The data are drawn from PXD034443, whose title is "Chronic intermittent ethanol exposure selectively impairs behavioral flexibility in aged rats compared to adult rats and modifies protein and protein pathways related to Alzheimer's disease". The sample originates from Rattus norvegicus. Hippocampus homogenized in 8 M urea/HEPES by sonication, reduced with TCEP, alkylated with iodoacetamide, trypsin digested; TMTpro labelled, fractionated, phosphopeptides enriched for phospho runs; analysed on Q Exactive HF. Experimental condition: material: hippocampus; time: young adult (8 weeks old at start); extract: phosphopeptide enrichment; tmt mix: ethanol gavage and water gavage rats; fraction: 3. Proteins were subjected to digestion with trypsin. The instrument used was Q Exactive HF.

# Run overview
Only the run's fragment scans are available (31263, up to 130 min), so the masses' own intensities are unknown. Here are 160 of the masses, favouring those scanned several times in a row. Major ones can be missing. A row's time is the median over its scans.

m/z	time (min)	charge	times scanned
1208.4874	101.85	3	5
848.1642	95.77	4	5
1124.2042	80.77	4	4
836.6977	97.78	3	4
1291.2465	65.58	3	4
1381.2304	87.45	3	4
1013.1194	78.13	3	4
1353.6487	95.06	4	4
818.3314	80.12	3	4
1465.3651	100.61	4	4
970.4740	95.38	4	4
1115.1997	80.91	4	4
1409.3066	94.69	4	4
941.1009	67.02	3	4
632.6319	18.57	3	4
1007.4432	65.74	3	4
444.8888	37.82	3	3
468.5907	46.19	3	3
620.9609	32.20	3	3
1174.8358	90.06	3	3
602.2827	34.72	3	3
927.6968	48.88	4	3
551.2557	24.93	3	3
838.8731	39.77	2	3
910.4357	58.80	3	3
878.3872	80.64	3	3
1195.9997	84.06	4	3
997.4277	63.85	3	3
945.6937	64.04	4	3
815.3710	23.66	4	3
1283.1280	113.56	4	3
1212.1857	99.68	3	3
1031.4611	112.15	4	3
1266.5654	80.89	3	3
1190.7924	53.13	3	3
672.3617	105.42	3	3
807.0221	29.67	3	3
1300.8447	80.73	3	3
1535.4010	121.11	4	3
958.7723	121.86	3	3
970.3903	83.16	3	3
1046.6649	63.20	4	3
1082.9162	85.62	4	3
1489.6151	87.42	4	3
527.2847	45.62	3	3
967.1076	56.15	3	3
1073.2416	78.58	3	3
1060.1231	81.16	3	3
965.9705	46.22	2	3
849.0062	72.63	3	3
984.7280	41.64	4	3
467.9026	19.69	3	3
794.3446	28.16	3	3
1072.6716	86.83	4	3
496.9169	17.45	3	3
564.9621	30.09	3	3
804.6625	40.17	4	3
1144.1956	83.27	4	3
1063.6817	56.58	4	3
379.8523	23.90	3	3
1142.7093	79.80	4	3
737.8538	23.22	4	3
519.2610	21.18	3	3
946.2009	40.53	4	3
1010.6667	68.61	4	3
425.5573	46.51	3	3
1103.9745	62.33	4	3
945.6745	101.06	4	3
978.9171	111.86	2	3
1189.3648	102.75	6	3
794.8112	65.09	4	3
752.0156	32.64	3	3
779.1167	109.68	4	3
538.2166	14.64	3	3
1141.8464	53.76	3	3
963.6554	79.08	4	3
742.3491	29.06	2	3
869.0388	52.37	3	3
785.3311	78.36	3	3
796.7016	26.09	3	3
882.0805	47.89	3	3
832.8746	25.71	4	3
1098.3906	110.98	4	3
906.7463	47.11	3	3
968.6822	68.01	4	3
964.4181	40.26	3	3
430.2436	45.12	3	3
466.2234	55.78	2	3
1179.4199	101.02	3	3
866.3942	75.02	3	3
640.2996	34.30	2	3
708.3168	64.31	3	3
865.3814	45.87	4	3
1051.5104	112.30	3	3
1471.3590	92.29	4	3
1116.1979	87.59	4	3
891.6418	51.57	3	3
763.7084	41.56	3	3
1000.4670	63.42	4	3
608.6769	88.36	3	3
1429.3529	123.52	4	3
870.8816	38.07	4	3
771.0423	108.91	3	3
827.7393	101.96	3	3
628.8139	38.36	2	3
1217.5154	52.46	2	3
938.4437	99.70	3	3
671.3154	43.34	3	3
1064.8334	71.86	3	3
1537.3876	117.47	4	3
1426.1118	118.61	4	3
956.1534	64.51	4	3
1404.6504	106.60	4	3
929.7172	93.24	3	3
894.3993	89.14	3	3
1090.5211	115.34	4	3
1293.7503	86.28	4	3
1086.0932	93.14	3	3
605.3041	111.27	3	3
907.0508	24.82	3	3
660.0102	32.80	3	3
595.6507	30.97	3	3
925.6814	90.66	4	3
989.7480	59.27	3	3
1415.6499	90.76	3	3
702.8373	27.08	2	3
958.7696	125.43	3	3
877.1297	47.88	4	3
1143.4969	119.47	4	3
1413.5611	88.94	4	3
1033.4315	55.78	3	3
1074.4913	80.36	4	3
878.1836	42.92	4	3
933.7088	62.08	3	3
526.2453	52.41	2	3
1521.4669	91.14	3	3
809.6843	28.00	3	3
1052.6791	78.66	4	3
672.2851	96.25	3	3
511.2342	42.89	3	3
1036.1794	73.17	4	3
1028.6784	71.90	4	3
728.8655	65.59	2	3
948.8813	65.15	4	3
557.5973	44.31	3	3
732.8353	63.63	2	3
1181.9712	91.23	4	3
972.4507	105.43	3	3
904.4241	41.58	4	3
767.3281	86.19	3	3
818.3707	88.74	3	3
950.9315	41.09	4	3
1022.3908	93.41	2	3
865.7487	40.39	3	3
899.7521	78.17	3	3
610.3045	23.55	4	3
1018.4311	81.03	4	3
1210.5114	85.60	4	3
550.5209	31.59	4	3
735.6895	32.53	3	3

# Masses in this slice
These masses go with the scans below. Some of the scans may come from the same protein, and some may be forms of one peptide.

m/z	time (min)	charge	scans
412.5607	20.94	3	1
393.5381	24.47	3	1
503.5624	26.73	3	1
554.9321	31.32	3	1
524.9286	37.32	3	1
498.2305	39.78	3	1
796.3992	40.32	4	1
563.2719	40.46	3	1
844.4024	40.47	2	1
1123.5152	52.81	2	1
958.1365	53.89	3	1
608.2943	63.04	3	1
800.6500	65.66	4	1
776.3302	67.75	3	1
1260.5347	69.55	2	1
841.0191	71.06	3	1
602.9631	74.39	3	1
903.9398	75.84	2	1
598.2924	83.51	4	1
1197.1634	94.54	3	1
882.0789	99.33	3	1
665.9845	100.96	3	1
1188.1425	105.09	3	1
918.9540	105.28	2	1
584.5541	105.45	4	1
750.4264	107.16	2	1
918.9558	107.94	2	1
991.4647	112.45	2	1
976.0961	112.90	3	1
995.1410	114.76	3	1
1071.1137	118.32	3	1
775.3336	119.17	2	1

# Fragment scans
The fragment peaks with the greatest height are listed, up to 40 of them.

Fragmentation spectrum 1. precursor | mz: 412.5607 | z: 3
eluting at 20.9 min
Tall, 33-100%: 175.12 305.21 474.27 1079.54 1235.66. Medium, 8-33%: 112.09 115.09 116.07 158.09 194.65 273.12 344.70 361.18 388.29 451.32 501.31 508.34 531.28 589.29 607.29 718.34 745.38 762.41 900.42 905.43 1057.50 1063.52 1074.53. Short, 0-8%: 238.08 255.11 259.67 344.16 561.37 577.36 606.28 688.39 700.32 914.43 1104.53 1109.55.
Fragment annotation:
175.12,y1
361.18,y3
474.27,y4
589.29,y5
718.34,y6
259.67,b2++
762.41,b4
531.28,b7++
158.09,y1-NH3
273.12,y2-NH3
344.16,y3-NH3
700.32,y6-H2O
501.31,b2-NH3
745.38,b4-NH3
1235.66,precursor
112.09,immonium R-NH3
305.21,tag ion
Proposed peptide: (+304.21)-GREDIADR
Assignment confidence: 99%

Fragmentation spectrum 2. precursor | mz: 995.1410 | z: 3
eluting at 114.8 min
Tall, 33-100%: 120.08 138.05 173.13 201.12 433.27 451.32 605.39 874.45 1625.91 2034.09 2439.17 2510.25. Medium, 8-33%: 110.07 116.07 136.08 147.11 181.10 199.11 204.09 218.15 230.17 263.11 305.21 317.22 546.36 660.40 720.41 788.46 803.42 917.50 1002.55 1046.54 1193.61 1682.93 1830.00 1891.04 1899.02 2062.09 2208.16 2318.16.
Fragment annotation:
116.07,y1
263.11,y2
433.27,b1
546.36,b2
660.40,b3
788.46,b4
917.50,b5
1046.54,b6
1193.61,b7
1625.91,b8
1682.93,b9
1830.00,b10
199.11,y2-CH4SO
1899.02,b11-H3PO4
2062.09,b12-H3PO4
2510.25,b16-H3PO4
120.08,immonium F
136.08,immonium Y
305.21,tag ion
Proposed peptide: (+304.21)-QINQEEFK(+304.21)GFS(+79.97)YFGEDLM(+15.99)P
Assignment confidence: 99%

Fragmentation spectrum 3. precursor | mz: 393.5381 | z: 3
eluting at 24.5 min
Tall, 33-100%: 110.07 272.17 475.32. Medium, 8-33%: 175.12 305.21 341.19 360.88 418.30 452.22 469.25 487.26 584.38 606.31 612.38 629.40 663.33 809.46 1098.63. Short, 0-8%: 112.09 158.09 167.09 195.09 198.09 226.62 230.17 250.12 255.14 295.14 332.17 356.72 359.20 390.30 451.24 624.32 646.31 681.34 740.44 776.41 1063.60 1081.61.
Fragment annotation:
175.12,y1
272.17,y2
418.30,b1
475.32,b2
612.38,b3
740.44,b4
158.09,y1-NH3
255.14,y2-NH3
341.19,y3-H3PO4
469.25,y4-H3PO4
606.31,y5-H3PO4
663.33,y6-H3PO4
332.17,y6-H3PO4++
809.46,b5-H3PO4
390.30,a1
584.38,a3
360.88,precursor-H3PO4+++
167.09,internal GH-CO
195.09,internal GH
110.07,immonium H
112.09,immonium R-NH3
305.21,tag ion
Proposed peptide: (+304.21)-LGHQS(+79.97)PR
Assignment confidence: 99%

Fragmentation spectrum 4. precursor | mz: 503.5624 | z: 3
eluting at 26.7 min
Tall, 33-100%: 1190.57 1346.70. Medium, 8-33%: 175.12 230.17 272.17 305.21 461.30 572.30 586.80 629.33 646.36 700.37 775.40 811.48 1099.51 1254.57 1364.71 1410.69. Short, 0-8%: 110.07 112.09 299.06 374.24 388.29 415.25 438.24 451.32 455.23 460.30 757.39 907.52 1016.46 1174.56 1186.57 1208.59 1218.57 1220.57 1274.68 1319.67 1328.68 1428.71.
Fragment annotation:
175.12,y1
646.36,y5
775.40,y6
629.33,y5-NH3
757.39,y6-H2O
112.09,immonium R-NH3
305.21,tag ion
Proposed peptide: (+304.21)-S(+79.97)M(+15.99)DESRLDR
Assignment confidence: 90%

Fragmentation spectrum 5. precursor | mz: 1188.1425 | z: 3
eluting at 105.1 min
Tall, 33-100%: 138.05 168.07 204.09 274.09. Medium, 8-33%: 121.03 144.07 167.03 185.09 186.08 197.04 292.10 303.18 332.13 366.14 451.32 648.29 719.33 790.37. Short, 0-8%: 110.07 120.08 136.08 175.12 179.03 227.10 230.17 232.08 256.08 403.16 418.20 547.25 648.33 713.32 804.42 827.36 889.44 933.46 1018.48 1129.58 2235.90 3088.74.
Fragment annotation:
175.12,y1
303.18,y2
418.20,y3
547.25,y4
648.29,y5
719.33,y6
790.37,y7
889.44,y8
1018.48,y9
185.09,b2
332.13,b3
403.16,b4
2235.90,y20-H3PO4
120.08,immonium F
Proposed peptide: (+42.01)-AAM(+15.99)APGGGGSGSGVNPFLSDS(+79.97)DEDDDEVAATEDQR
Assignment confidence: 30%
Also possible: (+42.01)-AAM(+15.99)APGGGGSGSGVNPFLS(+79.97)DSDEDDDEVAATEDQR (30%); (+42.01)-AAM(+15.99)APGGGGS(+79.97)GSGVNPFLSDSDEDDDEVAATEDQR (15%); (+42.01)-AAM(+15.99)APGGGGSGS(+79.97)GVNPFLSDSDEDDDEVAATEDQR (15%)
These differ only in where the modification sits.

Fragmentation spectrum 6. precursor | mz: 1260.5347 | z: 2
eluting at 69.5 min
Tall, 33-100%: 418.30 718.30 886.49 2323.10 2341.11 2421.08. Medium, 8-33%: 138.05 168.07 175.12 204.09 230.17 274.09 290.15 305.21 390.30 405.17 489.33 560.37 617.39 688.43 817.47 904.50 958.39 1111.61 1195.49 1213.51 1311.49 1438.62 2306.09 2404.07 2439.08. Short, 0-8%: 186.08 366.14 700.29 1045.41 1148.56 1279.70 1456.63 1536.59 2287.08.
Fragment annotation:
175.12,y1
290.15,y2
405.17,y3
718.30,y6
1311.49,y12
1536.59,y14
418.30,b1
489.33,b2
560.37,b3
617.39,b4
688.43,b5
817.47,b6
700.29,y6-H2O
958.39,y9-H3PO4
1045.41,y10-H3PO4
1213.51,y12-H3PO4
1438.62,y14-H3PO4
886.49,b7-H3PO4
1111.61,b9-H3PO4
1279.70,b11-H3PO4
390.30,a1
305.21,tag ion
Proposed peptide: (+304.21)-LAAGAES(+79.97)PQPASGNS(+79.97)PSEDDR
Assignment confidence: 98%

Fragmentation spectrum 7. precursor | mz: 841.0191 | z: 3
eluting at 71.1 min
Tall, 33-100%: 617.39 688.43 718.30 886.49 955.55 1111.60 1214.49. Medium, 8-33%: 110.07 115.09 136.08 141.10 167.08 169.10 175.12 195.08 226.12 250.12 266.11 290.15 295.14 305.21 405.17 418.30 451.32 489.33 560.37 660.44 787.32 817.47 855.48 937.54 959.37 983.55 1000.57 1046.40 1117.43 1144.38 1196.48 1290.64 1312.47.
Relative to scan 6, this peptide measures about 0.98 Da heavier. The peaks in common include scan 6's b3, b4, b5, b6, y1, y2, y3 and y6. Shifted by that mass: that scan's y12 to 1312.47.
Fragment annotation:
175.12,y1
290.15,y2
405.17,y3
718.30,y6
1144.38,y10
1312.47,y12
418.30,b1
489.33,b2
560.37,b3
617.39,b4
688.43,b5
817.47,b6
787.32,y7-H3PO4
959.37,y9-H3PO4
1046.40,y10-H3PO4
1117.43,y11-H3PO4
1214.49,y12-H3PO4
886.49,b7-H3PO4
983.55,b8-H3PO4
1111.60,b9-H3PO4
660.44,a5
141.10,internal PA-CO
169.10,internal PA
226.12,internal PQ
305.21,tag ion
Proposed peptide: (+304.21)-LAAGAES(+79.97)PQPASGN(+0.98)S(+79.97)PSEDDR
Assignment confidence: 90%

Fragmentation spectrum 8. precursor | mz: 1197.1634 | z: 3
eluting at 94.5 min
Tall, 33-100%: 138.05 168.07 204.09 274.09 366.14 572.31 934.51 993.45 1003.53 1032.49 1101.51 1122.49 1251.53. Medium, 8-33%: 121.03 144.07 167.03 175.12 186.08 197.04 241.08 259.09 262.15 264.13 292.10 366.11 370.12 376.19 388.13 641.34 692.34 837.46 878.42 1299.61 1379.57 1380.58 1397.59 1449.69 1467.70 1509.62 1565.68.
Fragment annotation:
175.12,y1
262.15,y2
376.19,y3
572.31,y5
1032.49,y9
1397.59,y12
1565.68,y14
692.34,b3
878.42,b4
993.45,b5
1122.49,b6
1251.53,b7
1380.58,b8
1509.62,b9
641.34,y6-H3PO4
837.46,y8-H3PO4
934.51,y9-H3PO4
1101.51,y10-H3PO4
1299.61,y12-H3PO4
1379.57,y12-H2O
1467.70,y14-H3PO4
241.08,internal EE-H2O
259.09,internal EE
366.11,internal PTS(+79.97)
370.12,internal EEE-H2O
388.13,internal EEE
Proposed peptide: (+304.21)-EEEWDEEEEEEADAPAPTS(+79.97)PPVS(+79.97)PVNSR
Assignment confidence: 99%

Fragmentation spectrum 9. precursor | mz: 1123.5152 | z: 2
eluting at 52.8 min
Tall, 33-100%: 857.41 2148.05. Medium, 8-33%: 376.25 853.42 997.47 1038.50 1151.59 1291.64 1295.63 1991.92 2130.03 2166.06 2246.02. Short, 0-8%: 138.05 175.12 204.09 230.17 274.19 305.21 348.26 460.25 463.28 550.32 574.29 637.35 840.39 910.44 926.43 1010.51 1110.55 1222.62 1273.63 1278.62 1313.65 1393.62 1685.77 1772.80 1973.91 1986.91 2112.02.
Fragment annotation:
175.12,y1
274.19,y2
460.25,y4
574.29,y5
857.41,y8
1393.62,y13
376.25,b1
463.28,b2
550.32,b3
637.35,b4
853.42,b6
910.44,b7
1038.50,b8
1151.59,b9
1222.62,b10
840.39,y8-NH3
926.43,y9-H3PO4
997.47,y10-H3PO4
1110.55,y11-H3PO4
1295.63,y13-H3PO4
1685.77,y17-H3PO4
1772.80,y18-H3PO4
1291.64,b11-H3PO4
348.26,a1
1010.51,a8
2246.02,precursor
305.21,tag ion
Proposed peptide: (+304.21)-ASSSTDGQLAS(+79.97)PGENGEVR
Assignment confidence: 99%

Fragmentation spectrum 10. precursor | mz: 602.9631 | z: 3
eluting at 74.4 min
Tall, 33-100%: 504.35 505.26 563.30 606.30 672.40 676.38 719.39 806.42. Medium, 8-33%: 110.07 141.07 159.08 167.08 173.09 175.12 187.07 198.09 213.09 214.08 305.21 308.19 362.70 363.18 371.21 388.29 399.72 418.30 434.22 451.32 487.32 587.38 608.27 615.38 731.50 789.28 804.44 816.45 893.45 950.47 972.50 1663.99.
Fragment annotation:
175.12,y1
363.18,y3
434.22,y4
505.26,y5
606.30,y6
719.39,y7
806.42,y8
893.45,y9
950.47,y10
418.30,b1
487.32,b2-H3PO4
615.38,b3-H3PO4
672.40,b4-H3PO4
816.45,b6-H3PO4
173.09,internal TA
305.21,tag ion
Proposed peptide: (+304.21)-LS(+79.97)QGSGSSITAAGMR
Assignment confidence: 99%

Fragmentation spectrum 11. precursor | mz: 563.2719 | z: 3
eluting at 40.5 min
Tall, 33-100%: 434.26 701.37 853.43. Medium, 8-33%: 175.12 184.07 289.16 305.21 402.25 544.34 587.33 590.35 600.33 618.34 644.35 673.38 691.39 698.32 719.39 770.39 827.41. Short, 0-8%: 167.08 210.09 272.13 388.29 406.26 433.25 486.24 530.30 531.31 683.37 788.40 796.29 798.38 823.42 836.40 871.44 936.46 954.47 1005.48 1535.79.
Fragment annotation:
175.12,y1
289.16,y2
402.25,y3
530.30,y4
587.33,y5
644.35,y6
701.37,y7
788.40,y8
434.26,b1
531.31,b2
618.34,b3
719.39,b4
272.13,y2-NH3
770.39,y8-H2O
871.44,y9-H3PO4
600.33,b3-H2O
406.26,a1
590.35,a3
691.39,a4
305.21,tag ion
Proposed peptide: (+304.21)-EPSTT(+79.97)SGGGQLNR
Assignment confidence: 60%
Also possible: (+304.21)-EPSTTS(+79.97)GGGQLNR (35%)
These differ only in where the modification sits.

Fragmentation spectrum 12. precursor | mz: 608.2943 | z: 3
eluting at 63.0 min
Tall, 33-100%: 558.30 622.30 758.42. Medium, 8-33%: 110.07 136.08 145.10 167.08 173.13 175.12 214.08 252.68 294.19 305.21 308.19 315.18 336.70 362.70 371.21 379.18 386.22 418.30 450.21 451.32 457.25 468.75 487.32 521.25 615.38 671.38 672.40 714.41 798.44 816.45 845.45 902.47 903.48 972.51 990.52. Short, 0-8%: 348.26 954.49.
Relative to scan 10, this peptide measures about 15.99 Da heavier. Recurring here: that scan's b1 and y1. Shifted by that mass: scan 10's y3 to 379.18, y4 to 450.21, y5 to 521.25, y6 to 622.30.
Fragment annotation:
175.12,y1
379.18,y3
450.21,y4
521.25,y5
622.30,y6
418.30,b1
315.18,y3-CH4SO
386.22,y4-CH4SO
457.25,y5-CH4SO
558.30,y6-CH4SO
671.38,y7-CH4SO
758.42,y8-CH4SO
845.45,y9-CH4SO
902.47,y10-CH4SO
487.32,b2-H3PO4
615.38,b3-H3PO4
672.40,b4-H3PO4
816.45,b6-H3PO4
990.52,b8-H3PO4
305.21,tag ion
Proposed peptide: (+304.21)-LS(+79.97)QGSGSSITAAGM(+15.99)R
Assignment confidence: 99%

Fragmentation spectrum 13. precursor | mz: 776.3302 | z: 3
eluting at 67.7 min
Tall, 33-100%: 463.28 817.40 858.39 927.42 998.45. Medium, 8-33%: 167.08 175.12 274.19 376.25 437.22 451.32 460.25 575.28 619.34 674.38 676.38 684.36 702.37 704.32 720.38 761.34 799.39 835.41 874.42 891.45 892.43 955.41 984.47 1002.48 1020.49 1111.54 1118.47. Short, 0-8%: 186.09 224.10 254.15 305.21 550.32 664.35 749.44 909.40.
Against scan 9, this peptide measures about 80.95 Da heavier. Recurring here: that scan's b1, b2, b3, y1, y2 and y4.
Fragment annotation:
175.12,y1
274.19,y2
460.25,y4
575.28,y5
704.32,y6
761.34,y7
858.39,y8
376.25,b1
463.28,b2
550.32,b3
1118.47,b8
927.42,y9-H3PO4
998.45,y10-H3PO4
1111.54,y11-H3PO4
619.34,b4-H3PO4
720.38,b5-H3PO4
835.41,b6-H3PO4
892.43,b7-H3PO4
1020.49,b8-H3PO4
186.09,internal GQ
305.21,tag ion
Proposed peptide: (+304.21)-ASSS(+79.97)TDGQLAS(+79.97)PGEN(+0.98)GEVR
Assignment confidence: 90%

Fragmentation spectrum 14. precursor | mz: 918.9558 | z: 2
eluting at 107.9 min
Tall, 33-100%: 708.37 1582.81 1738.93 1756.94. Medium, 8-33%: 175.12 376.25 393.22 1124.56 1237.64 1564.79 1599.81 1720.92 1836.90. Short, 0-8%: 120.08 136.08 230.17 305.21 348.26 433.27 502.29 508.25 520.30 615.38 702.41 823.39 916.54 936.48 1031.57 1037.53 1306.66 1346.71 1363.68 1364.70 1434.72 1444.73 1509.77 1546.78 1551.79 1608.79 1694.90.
Fragment annotation:
175.12,y1
393.22,y3
508.25,y4
708.37,y6
823.39,y7
936.48,y8
1037.53,y9
1124.56,y10
1237.64,y11
376.25,b1
433.27,b2
1306.66,y12-H3PO4
1363.68,y13-H3PO4
502.29,b3-H3PO4
615.38,b4-H3PO4
702.41,b5-H3PO4
916.54,b7-H3PO4
1031.57,b8-H3PO4
1346.71,b11-H3PO4
348.26,a1
1836.90,precursor
120.08,immonium F
305.21,tag ion
Proposed peptide: (+304.21)-AGS(+79.97)ISTLDSLDFAR
Assignment confidence: 99%

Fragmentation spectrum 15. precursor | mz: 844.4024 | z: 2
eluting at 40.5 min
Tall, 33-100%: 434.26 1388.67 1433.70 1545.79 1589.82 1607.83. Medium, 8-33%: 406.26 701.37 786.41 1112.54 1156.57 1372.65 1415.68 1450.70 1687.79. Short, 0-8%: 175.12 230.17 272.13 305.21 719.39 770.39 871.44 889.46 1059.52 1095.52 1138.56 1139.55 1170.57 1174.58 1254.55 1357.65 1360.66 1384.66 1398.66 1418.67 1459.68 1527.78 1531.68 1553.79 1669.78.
Fragment annotation:
175.12,y1
701.37,y7
1254.55,y12
434.26,b1
719.39,b4
272.13,y2-NH3
770.39,y8-H3PO4
871.44,y9-H3PO4
1059.52,y11-H3PO4
1156.57,y12-H3PO4
889.46,b6-H3PO4
406.26,a1
1687.79,precursor
305.21,tag ion
Proposed peptide: (+304.21)-EPSTTS(+79.97)GGGQLNR
Assignment confidence: 80%
Also possible: (+304.21)-EPSTT(+79.97)SGGGQLNR (15%)
These differ only in where the modification sits.

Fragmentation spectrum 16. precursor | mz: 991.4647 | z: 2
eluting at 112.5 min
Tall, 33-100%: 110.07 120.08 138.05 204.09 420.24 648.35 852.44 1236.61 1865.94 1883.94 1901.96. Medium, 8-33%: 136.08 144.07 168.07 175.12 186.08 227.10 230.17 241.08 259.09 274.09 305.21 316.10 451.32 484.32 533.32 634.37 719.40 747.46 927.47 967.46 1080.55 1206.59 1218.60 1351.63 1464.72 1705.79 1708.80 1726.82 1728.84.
Fragment annotation:
175.12,y1
852.44,y7
967.46,y8
1080.55,y9
420.24,b1
533.32,b2
648.35,b3
1236.61,y11-H3PO4
1351.63,y12-H3PO4
1464.72,y13-H3PO4
120.08,immonium F
305.21,tag ion
Proposed peptide: (+304.21)-DLN(+0.98)S(+79.97)SIDLQSFMAR
Assignment confidence: 85%

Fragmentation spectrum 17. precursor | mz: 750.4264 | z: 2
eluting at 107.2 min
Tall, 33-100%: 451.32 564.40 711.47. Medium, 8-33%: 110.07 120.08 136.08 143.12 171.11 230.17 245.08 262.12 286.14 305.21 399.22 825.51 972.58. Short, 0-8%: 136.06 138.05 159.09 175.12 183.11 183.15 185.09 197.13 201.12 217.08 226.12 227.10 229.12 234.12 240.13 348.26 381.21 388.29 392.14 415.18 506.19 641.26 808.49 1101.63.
Fragment annotation:
451.32,y1
564.40,y2
711.47,y3
825.51,y4
972.58,y5
1101.63,y6
171.11,b2
399.22,b4
808.49,y4-NH3
381.21,b4-H2O
143.12,a2
201.12,internal LD-CO
217.08,internal DE-CO
229.12,internal LD
234.12,internal FN-CO
245.08,internal DE
262.12,internal FN
286.14,internal GLD
392.14,internal DEF
415.18,internal GLDE
506.19,internal DEFN
120.08,immonium F
305.21,tag ion
Proposed peptide: LGLDEFNFIK(+304.21)
Assignment confidence: 98%

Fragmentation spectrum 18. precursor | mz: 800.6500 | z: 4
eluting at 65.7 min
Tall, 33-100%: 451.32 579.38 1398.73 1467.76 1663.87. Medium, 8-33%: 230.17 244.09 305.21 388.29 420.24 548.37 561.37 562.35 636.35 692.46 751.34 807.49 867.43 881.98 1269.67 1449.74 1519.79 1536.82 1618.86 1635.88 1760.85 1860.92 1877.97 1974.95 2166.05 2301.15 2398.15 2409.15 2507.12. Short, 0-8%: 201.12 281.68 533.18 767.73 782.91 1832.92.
Fragment annotation:
451.32,y1
579.38,y2
692.46,y3
807.49,y4
420.24,b1
751.34,b4
1398.73,b7
1860.92,b11
561.37,y2-H2O
562.35,y2-NH3
281.68,y2-NH3++
1519.79,y11-H2O
1467.76,b8-H3PO4
782.91,b9-H3PO4++
1663.87,b10-H3PO4
881.98,b11-H3PO4++
1877.97,b12-H3PO4
1832.92,a11
244.09,internal DQ
305.21,tag ion
Proposed peptide: (+304.21)-DSEDSK(+304.21)QS(+79.97)PVVN(+0.98)SSDQDIQK(+304.21)
Assignment confidence: 70%
Also possible: (+304.21)-DSEDSK(+304.21)QS(+79.97)PVVNSSDQ(+0.98)DIQK(+304.21) (10%); (+304.21)-DSEDSK(+304.21)QS(+79.97)PVVNSSDQDIQK(+304.21) with an M+1 precursor (10%)
The 1 Da shift has two readings: isotope or deamidation.

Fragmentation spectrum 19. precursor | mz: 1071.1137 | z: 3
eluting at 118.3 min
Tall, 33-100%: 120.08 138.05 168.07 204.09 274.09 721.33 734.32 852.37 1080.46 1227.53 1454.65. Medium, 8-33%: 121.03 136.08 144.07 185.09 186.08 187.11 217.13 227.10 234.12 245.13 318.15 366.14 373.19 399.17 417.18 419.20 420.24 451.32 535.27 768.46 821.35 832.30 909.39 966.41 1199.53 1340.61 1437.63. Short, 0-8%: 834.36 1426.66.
Fragment annotation:
832.30,y7
420.24,b1
535.27,b2
721.33,b4
852.37,b5
909.39,b6
966.41,b7
1080.46,b8
1227.53,b9
1340.61,b10
1454.65,b11
187.11,y2-H3PO4
318.15,y3-H3PO4
419.20,y4-H3PO4
734.32,y7-H3PO4
821.35,y8-H3PO4
834.36,b5-H2O
1437.63,b11-NH3
1199.53,a9
1426.66,a11
185.09,internal SP
217.13,internal PF-CO
245.13,internal PF
373.19,internal PFQ
417.18,internal PSMT
120.08,immonium F
136.08,immonium Y
Proposed peptide: (+304.21)-DDGEMGGNFLNPFQSESYSPSMTMS(+79.97)V
Assignment confidence: 85%
Also possible: (+304.21)-DDGEMGGNFLNPFQSESYSPSMT(+79.97)MSV (5%)
These differ only in where the modification sits.

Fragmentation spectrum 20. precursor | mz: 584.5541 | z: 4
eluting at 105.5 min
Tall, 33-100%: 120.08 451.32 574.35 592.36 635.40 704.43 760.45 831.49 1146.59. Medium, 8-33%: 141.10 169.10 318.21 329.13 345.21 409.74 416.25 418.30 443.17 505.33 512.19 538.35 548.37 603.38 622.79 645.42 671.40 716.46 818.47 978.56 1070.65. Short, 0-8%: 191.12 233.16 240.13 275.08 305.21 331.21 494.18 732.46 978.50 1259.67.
Fragment annotation:
451.32,y1
538.35,y2
635.40,y3
318.21,y3++
622.79,y8++
418.30,b1
505.33,b2
592.36,b3
760.45,b5
831.49,b6
978.56,b7
704.43,y4-H3PO4
818.47,y5-H3PO4
409.74,y5-H3PO4++
978.50,y6-H3PO4
1146.59,y8-H3PO4
1259.67,y9-H3PO4
574.35,b3-H2O
671.40,b4-H2O
732.46,a5
141.10,internal PA-CO
169.10,internal PA
240.13,internal PAA
275.08,internal C(+57.02)N
329.13,internal PAC(+57.02)
443.17,internal PAC(+57.02)N
120.08,immonium F
305.21,tag ion
Proposed peptide: (+304.21)-LSSPAAFLPAC(+57.02)NS(+79.97)PSK(+304.21)
Assignment confidence: 99%

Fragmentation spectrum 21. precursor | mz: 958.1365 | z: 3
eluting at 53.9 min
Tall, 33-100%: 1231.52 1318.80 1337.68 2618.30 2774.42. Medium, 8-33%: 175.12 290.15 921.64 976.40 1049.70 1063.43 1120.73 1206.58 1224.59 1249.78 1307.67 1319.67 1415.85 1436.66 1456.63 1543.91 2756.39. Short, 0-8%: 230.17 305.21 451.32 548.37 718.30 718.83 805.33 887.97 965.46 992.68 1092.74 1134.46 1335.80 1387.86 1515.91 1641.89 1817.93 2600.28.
Against scan 6, this peptide measures about 352.33 Da heavier. Recurring here: that scan's y1, y2 and y6.
Fragment annotation:
175.12,y1
290.15,y2
718.30,y6
805.33,y7
976.40,y9
1063.43,y10
1134.46,y11
1231.52,y12
1456.63,y14
921.64,b3
992.68,b4
1049.70,b5
1120.73,b6
1249.78,b7
1641.89,b10
1318.80,b8-H3PO4
1415.85,b9-H3PO4
1543.91,b10-H3PO4
1092.74,a6
305.21,tag ion
Proposed peptide: (+304.21)-K(+304.21)LAAGAES(+79.97)PQPASGNSPSEDDR
Assignment confidence: 99%

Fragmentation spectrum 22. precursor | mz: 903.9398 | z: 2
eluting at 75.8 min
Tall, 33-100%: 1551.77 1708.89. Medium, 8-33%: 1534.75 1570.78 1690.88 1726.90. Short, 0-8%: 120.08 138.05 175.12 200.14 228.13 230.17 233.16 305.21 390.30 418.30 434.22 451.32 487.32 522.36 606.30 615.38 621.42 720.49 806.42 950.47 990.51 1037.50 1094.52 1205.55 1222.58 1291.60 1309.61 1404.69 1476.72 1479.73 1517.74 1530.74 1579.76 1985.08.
The same neutral mass as scan 10, in a different charge state. Shared peaks include scan 10's b1, y1, y4, y6, y8 and y10.
Fragment annotation:
175.12,y1
434.22,y4
606.30,y6
806.42,y8
950.47,y10
1037.50,y11
1094.52,y12
1222.58,y13
418.30,b1
1205.55,y13-NH3
1291.60,y14-H3PO4
487.32,b2-H3PO4
615.38,b3-H3PO4
990.51,b8-H3PO4
390.30,a1
305.21,tag ion
Proposed peptide: (+304.21)-LS(+79.97)QGSGSSITAAGMR
Assignment confidence: 90%

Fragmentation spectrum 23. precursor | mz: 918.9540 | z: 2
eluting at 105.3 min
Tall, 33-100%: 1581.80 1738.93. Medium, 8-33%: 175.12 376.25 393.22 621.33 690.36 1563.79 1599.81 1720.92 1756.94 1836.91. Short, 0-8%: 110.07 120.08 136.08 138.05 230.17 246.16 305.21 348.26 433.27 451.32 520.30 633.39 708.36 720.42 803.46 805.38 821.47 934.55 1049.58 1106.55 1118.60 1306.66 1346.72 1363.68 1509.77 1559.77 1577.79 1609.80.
Same precursor as scan 14, but 3 min earlier. A modification may sit on another residue here, which would move the fragments between the two sites. Recurring here: that scan's b1, b2, y1 and y3.
Fragment annotation:
175.12,y1
246.16,y2
393.22,y3
621.33,y5
376.25,b1
433.27,b2
520.30,b3
633.39,b4
720.42,b5
821.47,b6
934.55,b7
1049.58,b8
690.36,y6-H3PO4
805.38,y7-H3PO4
1106.55,y10-H3PO4
1306.66,y12-H3PO4
1363.68,y13-H3PO4
803.46,b6-H2O
1118.60,b9-H3PO4
1346.72,b11-H3PO4
348.26,a1
1836.91,precursor
120.08,immonium F
305.21,tag ion
Proposed peptide: (+304.21)-AGSISTLDS(+79.97)LDFAR
Assignment confidence: 99%

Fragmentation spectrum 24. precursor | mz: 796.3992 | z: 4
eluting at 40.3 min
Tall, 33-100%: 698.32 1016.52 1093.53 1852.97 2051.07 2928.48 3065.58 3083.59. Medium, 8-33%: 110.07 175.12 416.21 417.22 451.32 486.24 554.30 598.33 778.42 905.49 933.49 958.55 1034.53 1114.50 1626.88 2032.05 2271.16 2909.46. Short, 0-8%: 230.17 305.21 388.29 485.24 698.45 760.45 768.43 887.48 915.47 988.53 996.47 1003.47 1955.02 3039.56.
Fragment annotation:
175.12,y1
554.30,y4
996.47,y8
1093.53,y9
1626.88,y11
1852.97,y13
2051.07,y15
2271.16,y17-H2O
598.33,b3-H3PO4
933.49,b6-H3PO4
1034.53,b7-H3PO4
1114.50,b7-H2O
760.45,internal PETK(+304.21)
958.55,internal PTPETK(+304.21)
110.07,immonium H
305.21,tag ion
Proposed peptide: (+304.21)-S(+79.97)HSPTHTPTPETK(+304.21)PPTEDELHR
Assignment confidence: 55%
Also possible: (+304.21)-SHS(+79.97)PTHTPTPETK(+304.21)PPTEDELHR (35%)
These differ only in where the modification sits.

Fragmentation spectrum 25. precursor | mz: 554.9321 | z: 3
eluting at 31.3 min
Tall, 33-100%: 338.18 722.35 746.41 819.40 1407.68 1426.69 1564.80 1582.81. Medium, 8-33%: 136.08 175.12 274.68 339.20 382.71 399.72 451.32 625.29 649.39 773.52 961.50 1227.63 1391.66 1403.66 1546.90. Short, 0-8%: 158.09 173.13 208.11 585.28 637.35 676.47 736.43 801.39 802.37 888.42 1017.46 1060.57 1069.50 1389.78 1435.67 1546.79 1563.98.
Fragment annotation:
175.12,y1
338.18,y2
625.29,y5
722.35,y6
819.40,y7
274.68,b2++
339.20,b3++
158.09,y1-NH3
801.39,y7-H2O
802.37,y7-NH3
888.42,y8-H3PO4
1017.46,y9-H3PO4
746.41,b4-H3PO4
1227.63,b9-H3PO4
649.39,a3
136.08,immonium Y
Proposed peptide: (+304.21)-SRES(+79.97)PPGTEYR
Assignment confidence: 99%

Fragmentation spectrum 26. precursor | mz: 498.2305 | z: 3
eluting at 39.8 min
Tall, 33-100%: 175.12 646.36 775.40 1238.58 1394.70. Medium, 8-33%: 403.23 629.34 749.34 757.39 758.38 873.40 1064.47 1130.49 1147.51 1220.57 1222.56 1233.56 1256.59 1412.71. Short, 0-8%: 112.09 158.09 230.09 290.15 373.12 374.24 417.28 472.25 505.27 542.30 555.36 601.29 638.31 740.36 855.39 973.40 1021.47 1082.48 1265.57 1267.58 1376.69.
Compared with scan 4, this peptide measures about 16.00 Da lighter. Shared peaks include that scan's y1, y5 and y6.
Fragment annotation:
175.12,y1
290.15,y2
403.23,y3
646.36,y5
775.40,y6
1021.47,y8
158.09,y1-NH3
542.30,y4-NH3
629.34,y5-NH3
757.39,y6-H2O
758.38,y6-NH3
873.40,y7-NH3
505.27,b2-H3PO4
749.34,b4-H3PO4
472.25,internal SRLD
112.09,immonium R-NH3
Proposed peptide: (+304.21)-S(+79.97)MDESRLDR
Assignment confidence: 99%

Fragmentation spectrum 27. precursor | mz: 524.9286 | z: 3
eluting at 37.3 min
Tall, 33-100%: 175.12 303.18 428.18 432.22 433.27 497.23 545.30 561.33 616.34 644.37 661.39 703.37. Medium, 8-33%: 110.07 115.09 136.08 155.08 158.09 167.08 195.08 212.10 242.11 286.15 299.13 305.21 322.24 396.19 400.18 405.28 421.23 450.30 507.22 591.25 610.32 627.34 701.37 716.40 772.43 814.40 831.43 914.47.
Fragment annotation:
175.12,y1
303.18,y2
432.22,y3
545.30,y4
616.34,y5
703.37,y6
831.43,y7
433.27,b1
561.33,b2
158.09,y1-NH3
286.15,y2-NH3
814.40,y7-NH3
914.47,y8-H3PO4
644.37,b3-H3PO4
772.43,b4-H3PO4
405.28,a1
305.21,tag ion
Proposed peptide: (+304.21)-QQT(+79.97)QSALEQR
Assignment confidence: 99%

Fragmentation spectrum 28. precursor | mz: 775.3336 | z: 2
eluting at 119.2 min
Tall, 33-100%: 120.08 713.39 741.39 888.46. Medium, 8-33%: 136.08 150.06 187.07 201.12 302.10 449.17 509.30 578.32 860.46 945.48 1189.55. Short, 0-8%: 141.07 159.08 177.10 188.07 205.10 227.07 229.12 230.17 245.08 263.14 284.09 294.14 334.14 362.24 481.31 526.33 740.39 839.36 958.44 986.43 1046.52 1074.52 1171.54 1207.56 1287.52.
Fragment annotation:
150.06,y1
263.14,y2
362.24,b1
509.30,b2
839.36,b4
986.43,b5
1287.52,b8
578.32,b3-H3PO4
741.39,b4-H3PO4
888.46,b5-H3PO4
945.48,b6-H3PO4
1074.52,b7-H3PO4
1189.55,b8-H3PO4
481.31,a2
958.44,a5
159.08,internal GE-CO
177.10,internal FG-CO
187.07,internal GE
201.12,internal DL-CO
205.10,internal FG
227.07,internal ED-H2O
229.12,internal DL
245.08,internal ED
284.09,internal GED-H2O
302.10,internal GED
334.14,internal FGE
449.17,internal FGED
120.08,immonium F
136.08,immonium Y
Proposed peptide: (+304.21)-GFS(+79.97)YFGEDLM
Assignment confidence: 99%

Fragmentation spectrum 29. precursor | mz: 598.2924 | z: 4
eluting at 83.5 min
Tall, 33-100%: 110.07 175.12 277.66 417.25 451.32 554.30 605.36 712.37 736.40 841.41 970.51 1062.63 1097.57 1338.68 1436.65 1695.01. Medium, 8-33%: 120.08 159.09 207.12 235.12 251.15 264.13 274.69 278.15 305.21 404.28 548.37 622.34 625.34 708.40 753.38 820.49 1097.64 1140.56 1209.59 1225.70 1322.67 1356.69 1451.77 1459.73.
Fragment annotation:
175.12,y1
417.25,y3
554.30,y4
277.66,y4++
625.34,y5
712.37,y6
841.41,y7
1140.56,y10
404.28,b1
605.36,b3
736.40,b4
970.51,b6
1436.65,b10
1209.59,y11-H3PO4
1322.67,y12-H3PO4
1459.73,y13-H3PO4
1338.68,b10-H3PO4
1451.77,b11-H3PO4
708.40,a4
207.12,internal PH-CO
235.12,internal PH
251.15,internal HL
110.07,immonium H
305.21,tag ion
Proposed peptide: (+304.21)-VSNMPHLS(+79.97)ADIESAHIER
Assignment confidence: 99%

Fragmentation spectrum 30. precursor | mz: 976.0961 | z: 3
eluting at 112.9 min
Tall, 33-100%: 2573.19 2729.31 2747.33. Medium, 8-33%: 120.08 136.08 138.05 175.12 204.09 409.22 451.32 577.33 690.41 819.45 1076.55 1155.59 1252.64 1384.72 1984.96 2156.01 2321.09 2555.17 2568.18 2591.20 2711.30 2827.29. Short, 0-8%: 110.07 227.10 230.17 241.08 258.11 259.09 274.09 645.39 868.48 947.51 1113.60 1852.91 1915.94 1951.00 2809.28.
Fragment annotation:
175.12,y1
409.22,y3
1384.72,y11
1915.94,y16
1984.96,y17-H3PO4
136.08,immonium Y
Proposed peptide: (+304.21)-AES(+79.97)GDS(+79.97)LSSEDRDLLYSIDAYR
Assignment confidence: 55%
Also possible: (+304.21)-AES(+79.97)GDSLSS(+79.97)EDRDLLYSIDAYR (10%); (+304.21)-AES(+79.97)GDSLS(+79.97)SEDRDLLYSIDAYR (10%); (+304.21)-AESGDS(+79.97)LSS(+79.97)EDRDLLYSIDAYR (5%)
These differ only in where the modification sits.

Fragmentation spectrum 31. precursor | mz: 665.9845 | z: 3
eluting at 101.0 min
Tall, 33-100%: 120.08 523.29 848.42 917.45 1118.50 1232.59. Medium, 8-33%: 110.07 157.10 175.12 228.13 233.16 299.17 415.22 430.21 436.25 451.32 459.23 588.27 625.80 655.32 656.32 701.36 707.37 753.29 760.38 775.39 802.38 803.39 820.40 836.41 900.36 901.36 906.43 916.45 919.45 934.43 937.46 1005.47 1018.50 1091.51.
Fragment annotation:
175.12,y1
436.25,b1
523.29,b2
707.37,b4
836.41,b5
937.46,b6
459.23,y4-H3PO4
588.27,y5-H3PO4
701.36,y6-H3PO4
848.42,y7-H3PO4
919.45,b6-H2O
120.08,immonium F
Proposed peptide: (+304.21)-MSPSETLFLES(+79.97)TNR
Assignment confidence: 75%
Also possible: (+304.21)-MSPSETLFLEST(+79.97)NR (25%)
These differ only in where the modification sits.

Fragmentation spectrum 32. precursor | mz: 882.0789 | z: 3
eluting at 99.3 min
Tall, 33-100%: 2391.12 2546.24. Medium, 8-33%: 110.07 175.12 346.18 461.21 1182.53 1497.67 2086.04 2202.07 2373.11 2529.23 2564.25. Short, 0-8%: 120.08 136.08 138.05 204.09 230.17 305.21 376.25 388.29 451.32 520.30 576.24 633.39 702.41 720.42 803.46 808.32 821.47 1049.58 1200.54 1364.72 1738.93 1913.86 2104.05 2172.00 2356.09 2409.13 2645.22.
Against scan 23, this peptide measures about 807.32 Da heavier. The peaks in common include scan 23's b1, b3, b4, b5, b6, b8 and y1.
Fragment annotation:
175.12,y1
346.18,y3
461.21,y4
576.24,y5
376.25,b1
520.30,b3
633.39,b4
720.42,b5
821.47,b6
1049.58,b8
1364.72,b11
1738.93,b14
808.32,y7-H3PO4
1182.53,y10-H3PO4
1497.67,y13-H3PO4
1913.86,y17-H3PO4
702.41,b5-H2O
803.46,b6-H2O
2086.04,b17-H3PO4
120.08,immonium F
136.08,immonium Y
305.21,tag ion
Proposed peptide: (+304.21)-AGSISTLDSLDFARYS(+79.97)DDGNR
Assignment confidence: 98%

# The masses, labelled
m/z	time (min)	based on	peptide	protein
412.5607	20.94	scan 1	(+304.21)-GREDIADR	Syngap1
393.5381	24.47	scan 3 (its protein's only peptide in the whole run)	(+304.21)-LGHQS(+79.97)PR	Ddx51 (rests on one peptide)
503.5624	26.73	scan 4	(+304.21)-S(+79.97)M(+15.99)DESRLDR	Syngap1
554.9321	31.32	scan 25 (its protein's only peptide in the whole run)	(+304.21)-SRES(+79.97)PPGTEYR	Zc3h6 (rests on one peptide)
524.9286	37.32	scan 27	(+304.21)-QQT(+79.97)QSALEQR	C2cd5
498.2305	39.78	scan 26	(+304.21)-S(+79.97)MDESRLDR	Syngap1
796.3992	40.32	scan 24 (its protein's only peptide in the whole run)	(+304.21)-S(+79.97)HSPTHTPTPETK(+304.21)PPTEDELHR (site uncertain)	Rgs7 (rests on one peptide)
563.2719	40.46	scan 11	(+304.21)-EPSTT(+79.97)SGGGQLNR (site uncertain)	Relch
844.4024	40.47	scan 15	(+304.21)-EPSTTS(+79.97)GGGQLNR (site uncertain)	Relch
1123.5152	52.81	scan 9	(+304.21)-ASSSTDGQLAS(+79.97)PGENGEVR	Prkce
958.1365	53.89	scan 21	(+304.21)-K(+304.21)LAAGAES(+79.97)PQPASGNSPSEDDR	Prkce
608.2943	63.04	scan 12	(+304.21)-LS(+79.97)QGSGSSITAAGM(+15.99)R	Syngap1
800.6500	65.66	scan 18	(+304.21)-DSEDSK(+304.21)QS(+79.97)PVVN(+0.98)SSDQDIQK(+304.21) (uncertain)	Relch
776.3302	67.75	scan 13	(+304.21)-ASSS(+79.97)TDGQLAS(+79.97)PGEN(+0.98)GEVR	Prkce
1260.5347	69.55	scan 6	(+304.21)-LAAGAES(+79.97)PQPASGNS(+79.97)PSEDDR	Prkce
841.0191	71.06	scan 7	(+304.21)-LAAGAES(+79.97)PQPASGN(+0.98)S(+79.97)PSEDDR	Prkce
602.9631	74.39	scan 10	(+304.21)-LS(+79.97)QGSGSSITAAGMR	Syngap1
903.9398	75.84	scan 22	(+304.21)-LS(+79.97)QGSGSSITAAGMR	Syngap1
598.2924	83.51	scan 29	(+304.21)-VSNMPHLS(+79.97)ADIESAHIER	Syngap1
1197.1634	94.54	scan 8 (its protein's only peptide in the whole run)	(+304.21)-EEEWDEEEEEEADAPAPTS(+79.97)PPVS(+79.97)PVNSR	Htt (rests on one peptide)
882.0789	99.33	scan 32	(+304.21)-AGSISTLDSLDFARYS(+79.97)DDGNR	Relch
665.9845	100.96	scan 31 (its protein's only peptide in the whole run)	(+304.21)-MSPSETLFLES(+79.97)TNR (site uncertain)	Rragd (rests on one peptide)
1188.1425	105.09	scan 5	(+42.01)-AAM(+15.99)APGGGGSGSGVNPFLSDS(+79.97)DEDDDEVAATEDQR (site uncertain)	Relch
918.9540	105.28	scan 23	(+304.21)-AGSISTLDS(+79.97)LDFAR	Relch
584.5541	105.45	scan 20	(+304.21)-LSSPAAFLPAC(+57.02)NS(+79.97)PSK(+304.21)	C2cd5
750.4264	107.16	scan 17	LGLDEFNFIK(+304.21)	Prkce
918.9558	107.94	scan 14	(+304.21)-AGS(+79.97)ISTLDSLDFAR	Relch
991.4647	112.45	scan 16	(+304.21)-DLN(+0.98)S(+79.97)SIDLQSFMAR	Syngap1
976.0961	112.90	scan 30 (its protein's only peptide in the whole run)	(+304.21)-AES(+79.97)GDS(+79.97)LSSEDRDLLYSIDAYR (site uncertain)	Anln (rests on one peptide)
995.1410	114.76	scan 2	(+304.21)-QINQEEFK(+304.21)GFS(+79.97)YFGEDLM(+15.99)P	Prkce
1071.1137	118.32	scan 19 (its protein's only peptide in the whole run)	(+304.21)-DDGEMGGNFLNPFQSESYSPSMTMS(+79.97)V (site uncertain)	Ssbp2 (rests on one peptide)
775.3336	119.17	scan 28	(+304.21)-GFS(+79.97)YFGEDLM	Prkce

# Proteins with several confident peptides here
- Scans 1, 4, 10, 12, 16, 22, 26 and 29: 5 peptides of Ras/Rap GTPase-activating protein SynGAP (Syngap1, Q9QUH6). These scans cover residues 580-587, 762-775, 891-905, 1158-1175 and 1186-1194 of its 1308 residues.
- Scans 2, 6, 7, 9, 13, 17, 21 and 28: 6 peptides of Protein kinase C epsilon type (Prkce, P09216). These scans cover residues 322-343, 378-396, 403-412 and 719-737 of its 737 residues.
- Scans 5, 11, 14, 15, 18, 23 and 32: 5 peptides of RAB11-binding protein RELCH (Relch, A0A8I5ZRA1). These scans cover residues 2-36, 165-198 and 415-434 of its 1226 residues.
- Scans 20 and 27: 2 peptides of C2 calcium-dependent domain containing 5 (C2cd5, A0ABK0LND7). These scans cover residues 248-263 and 399-408 of its 1111 residues.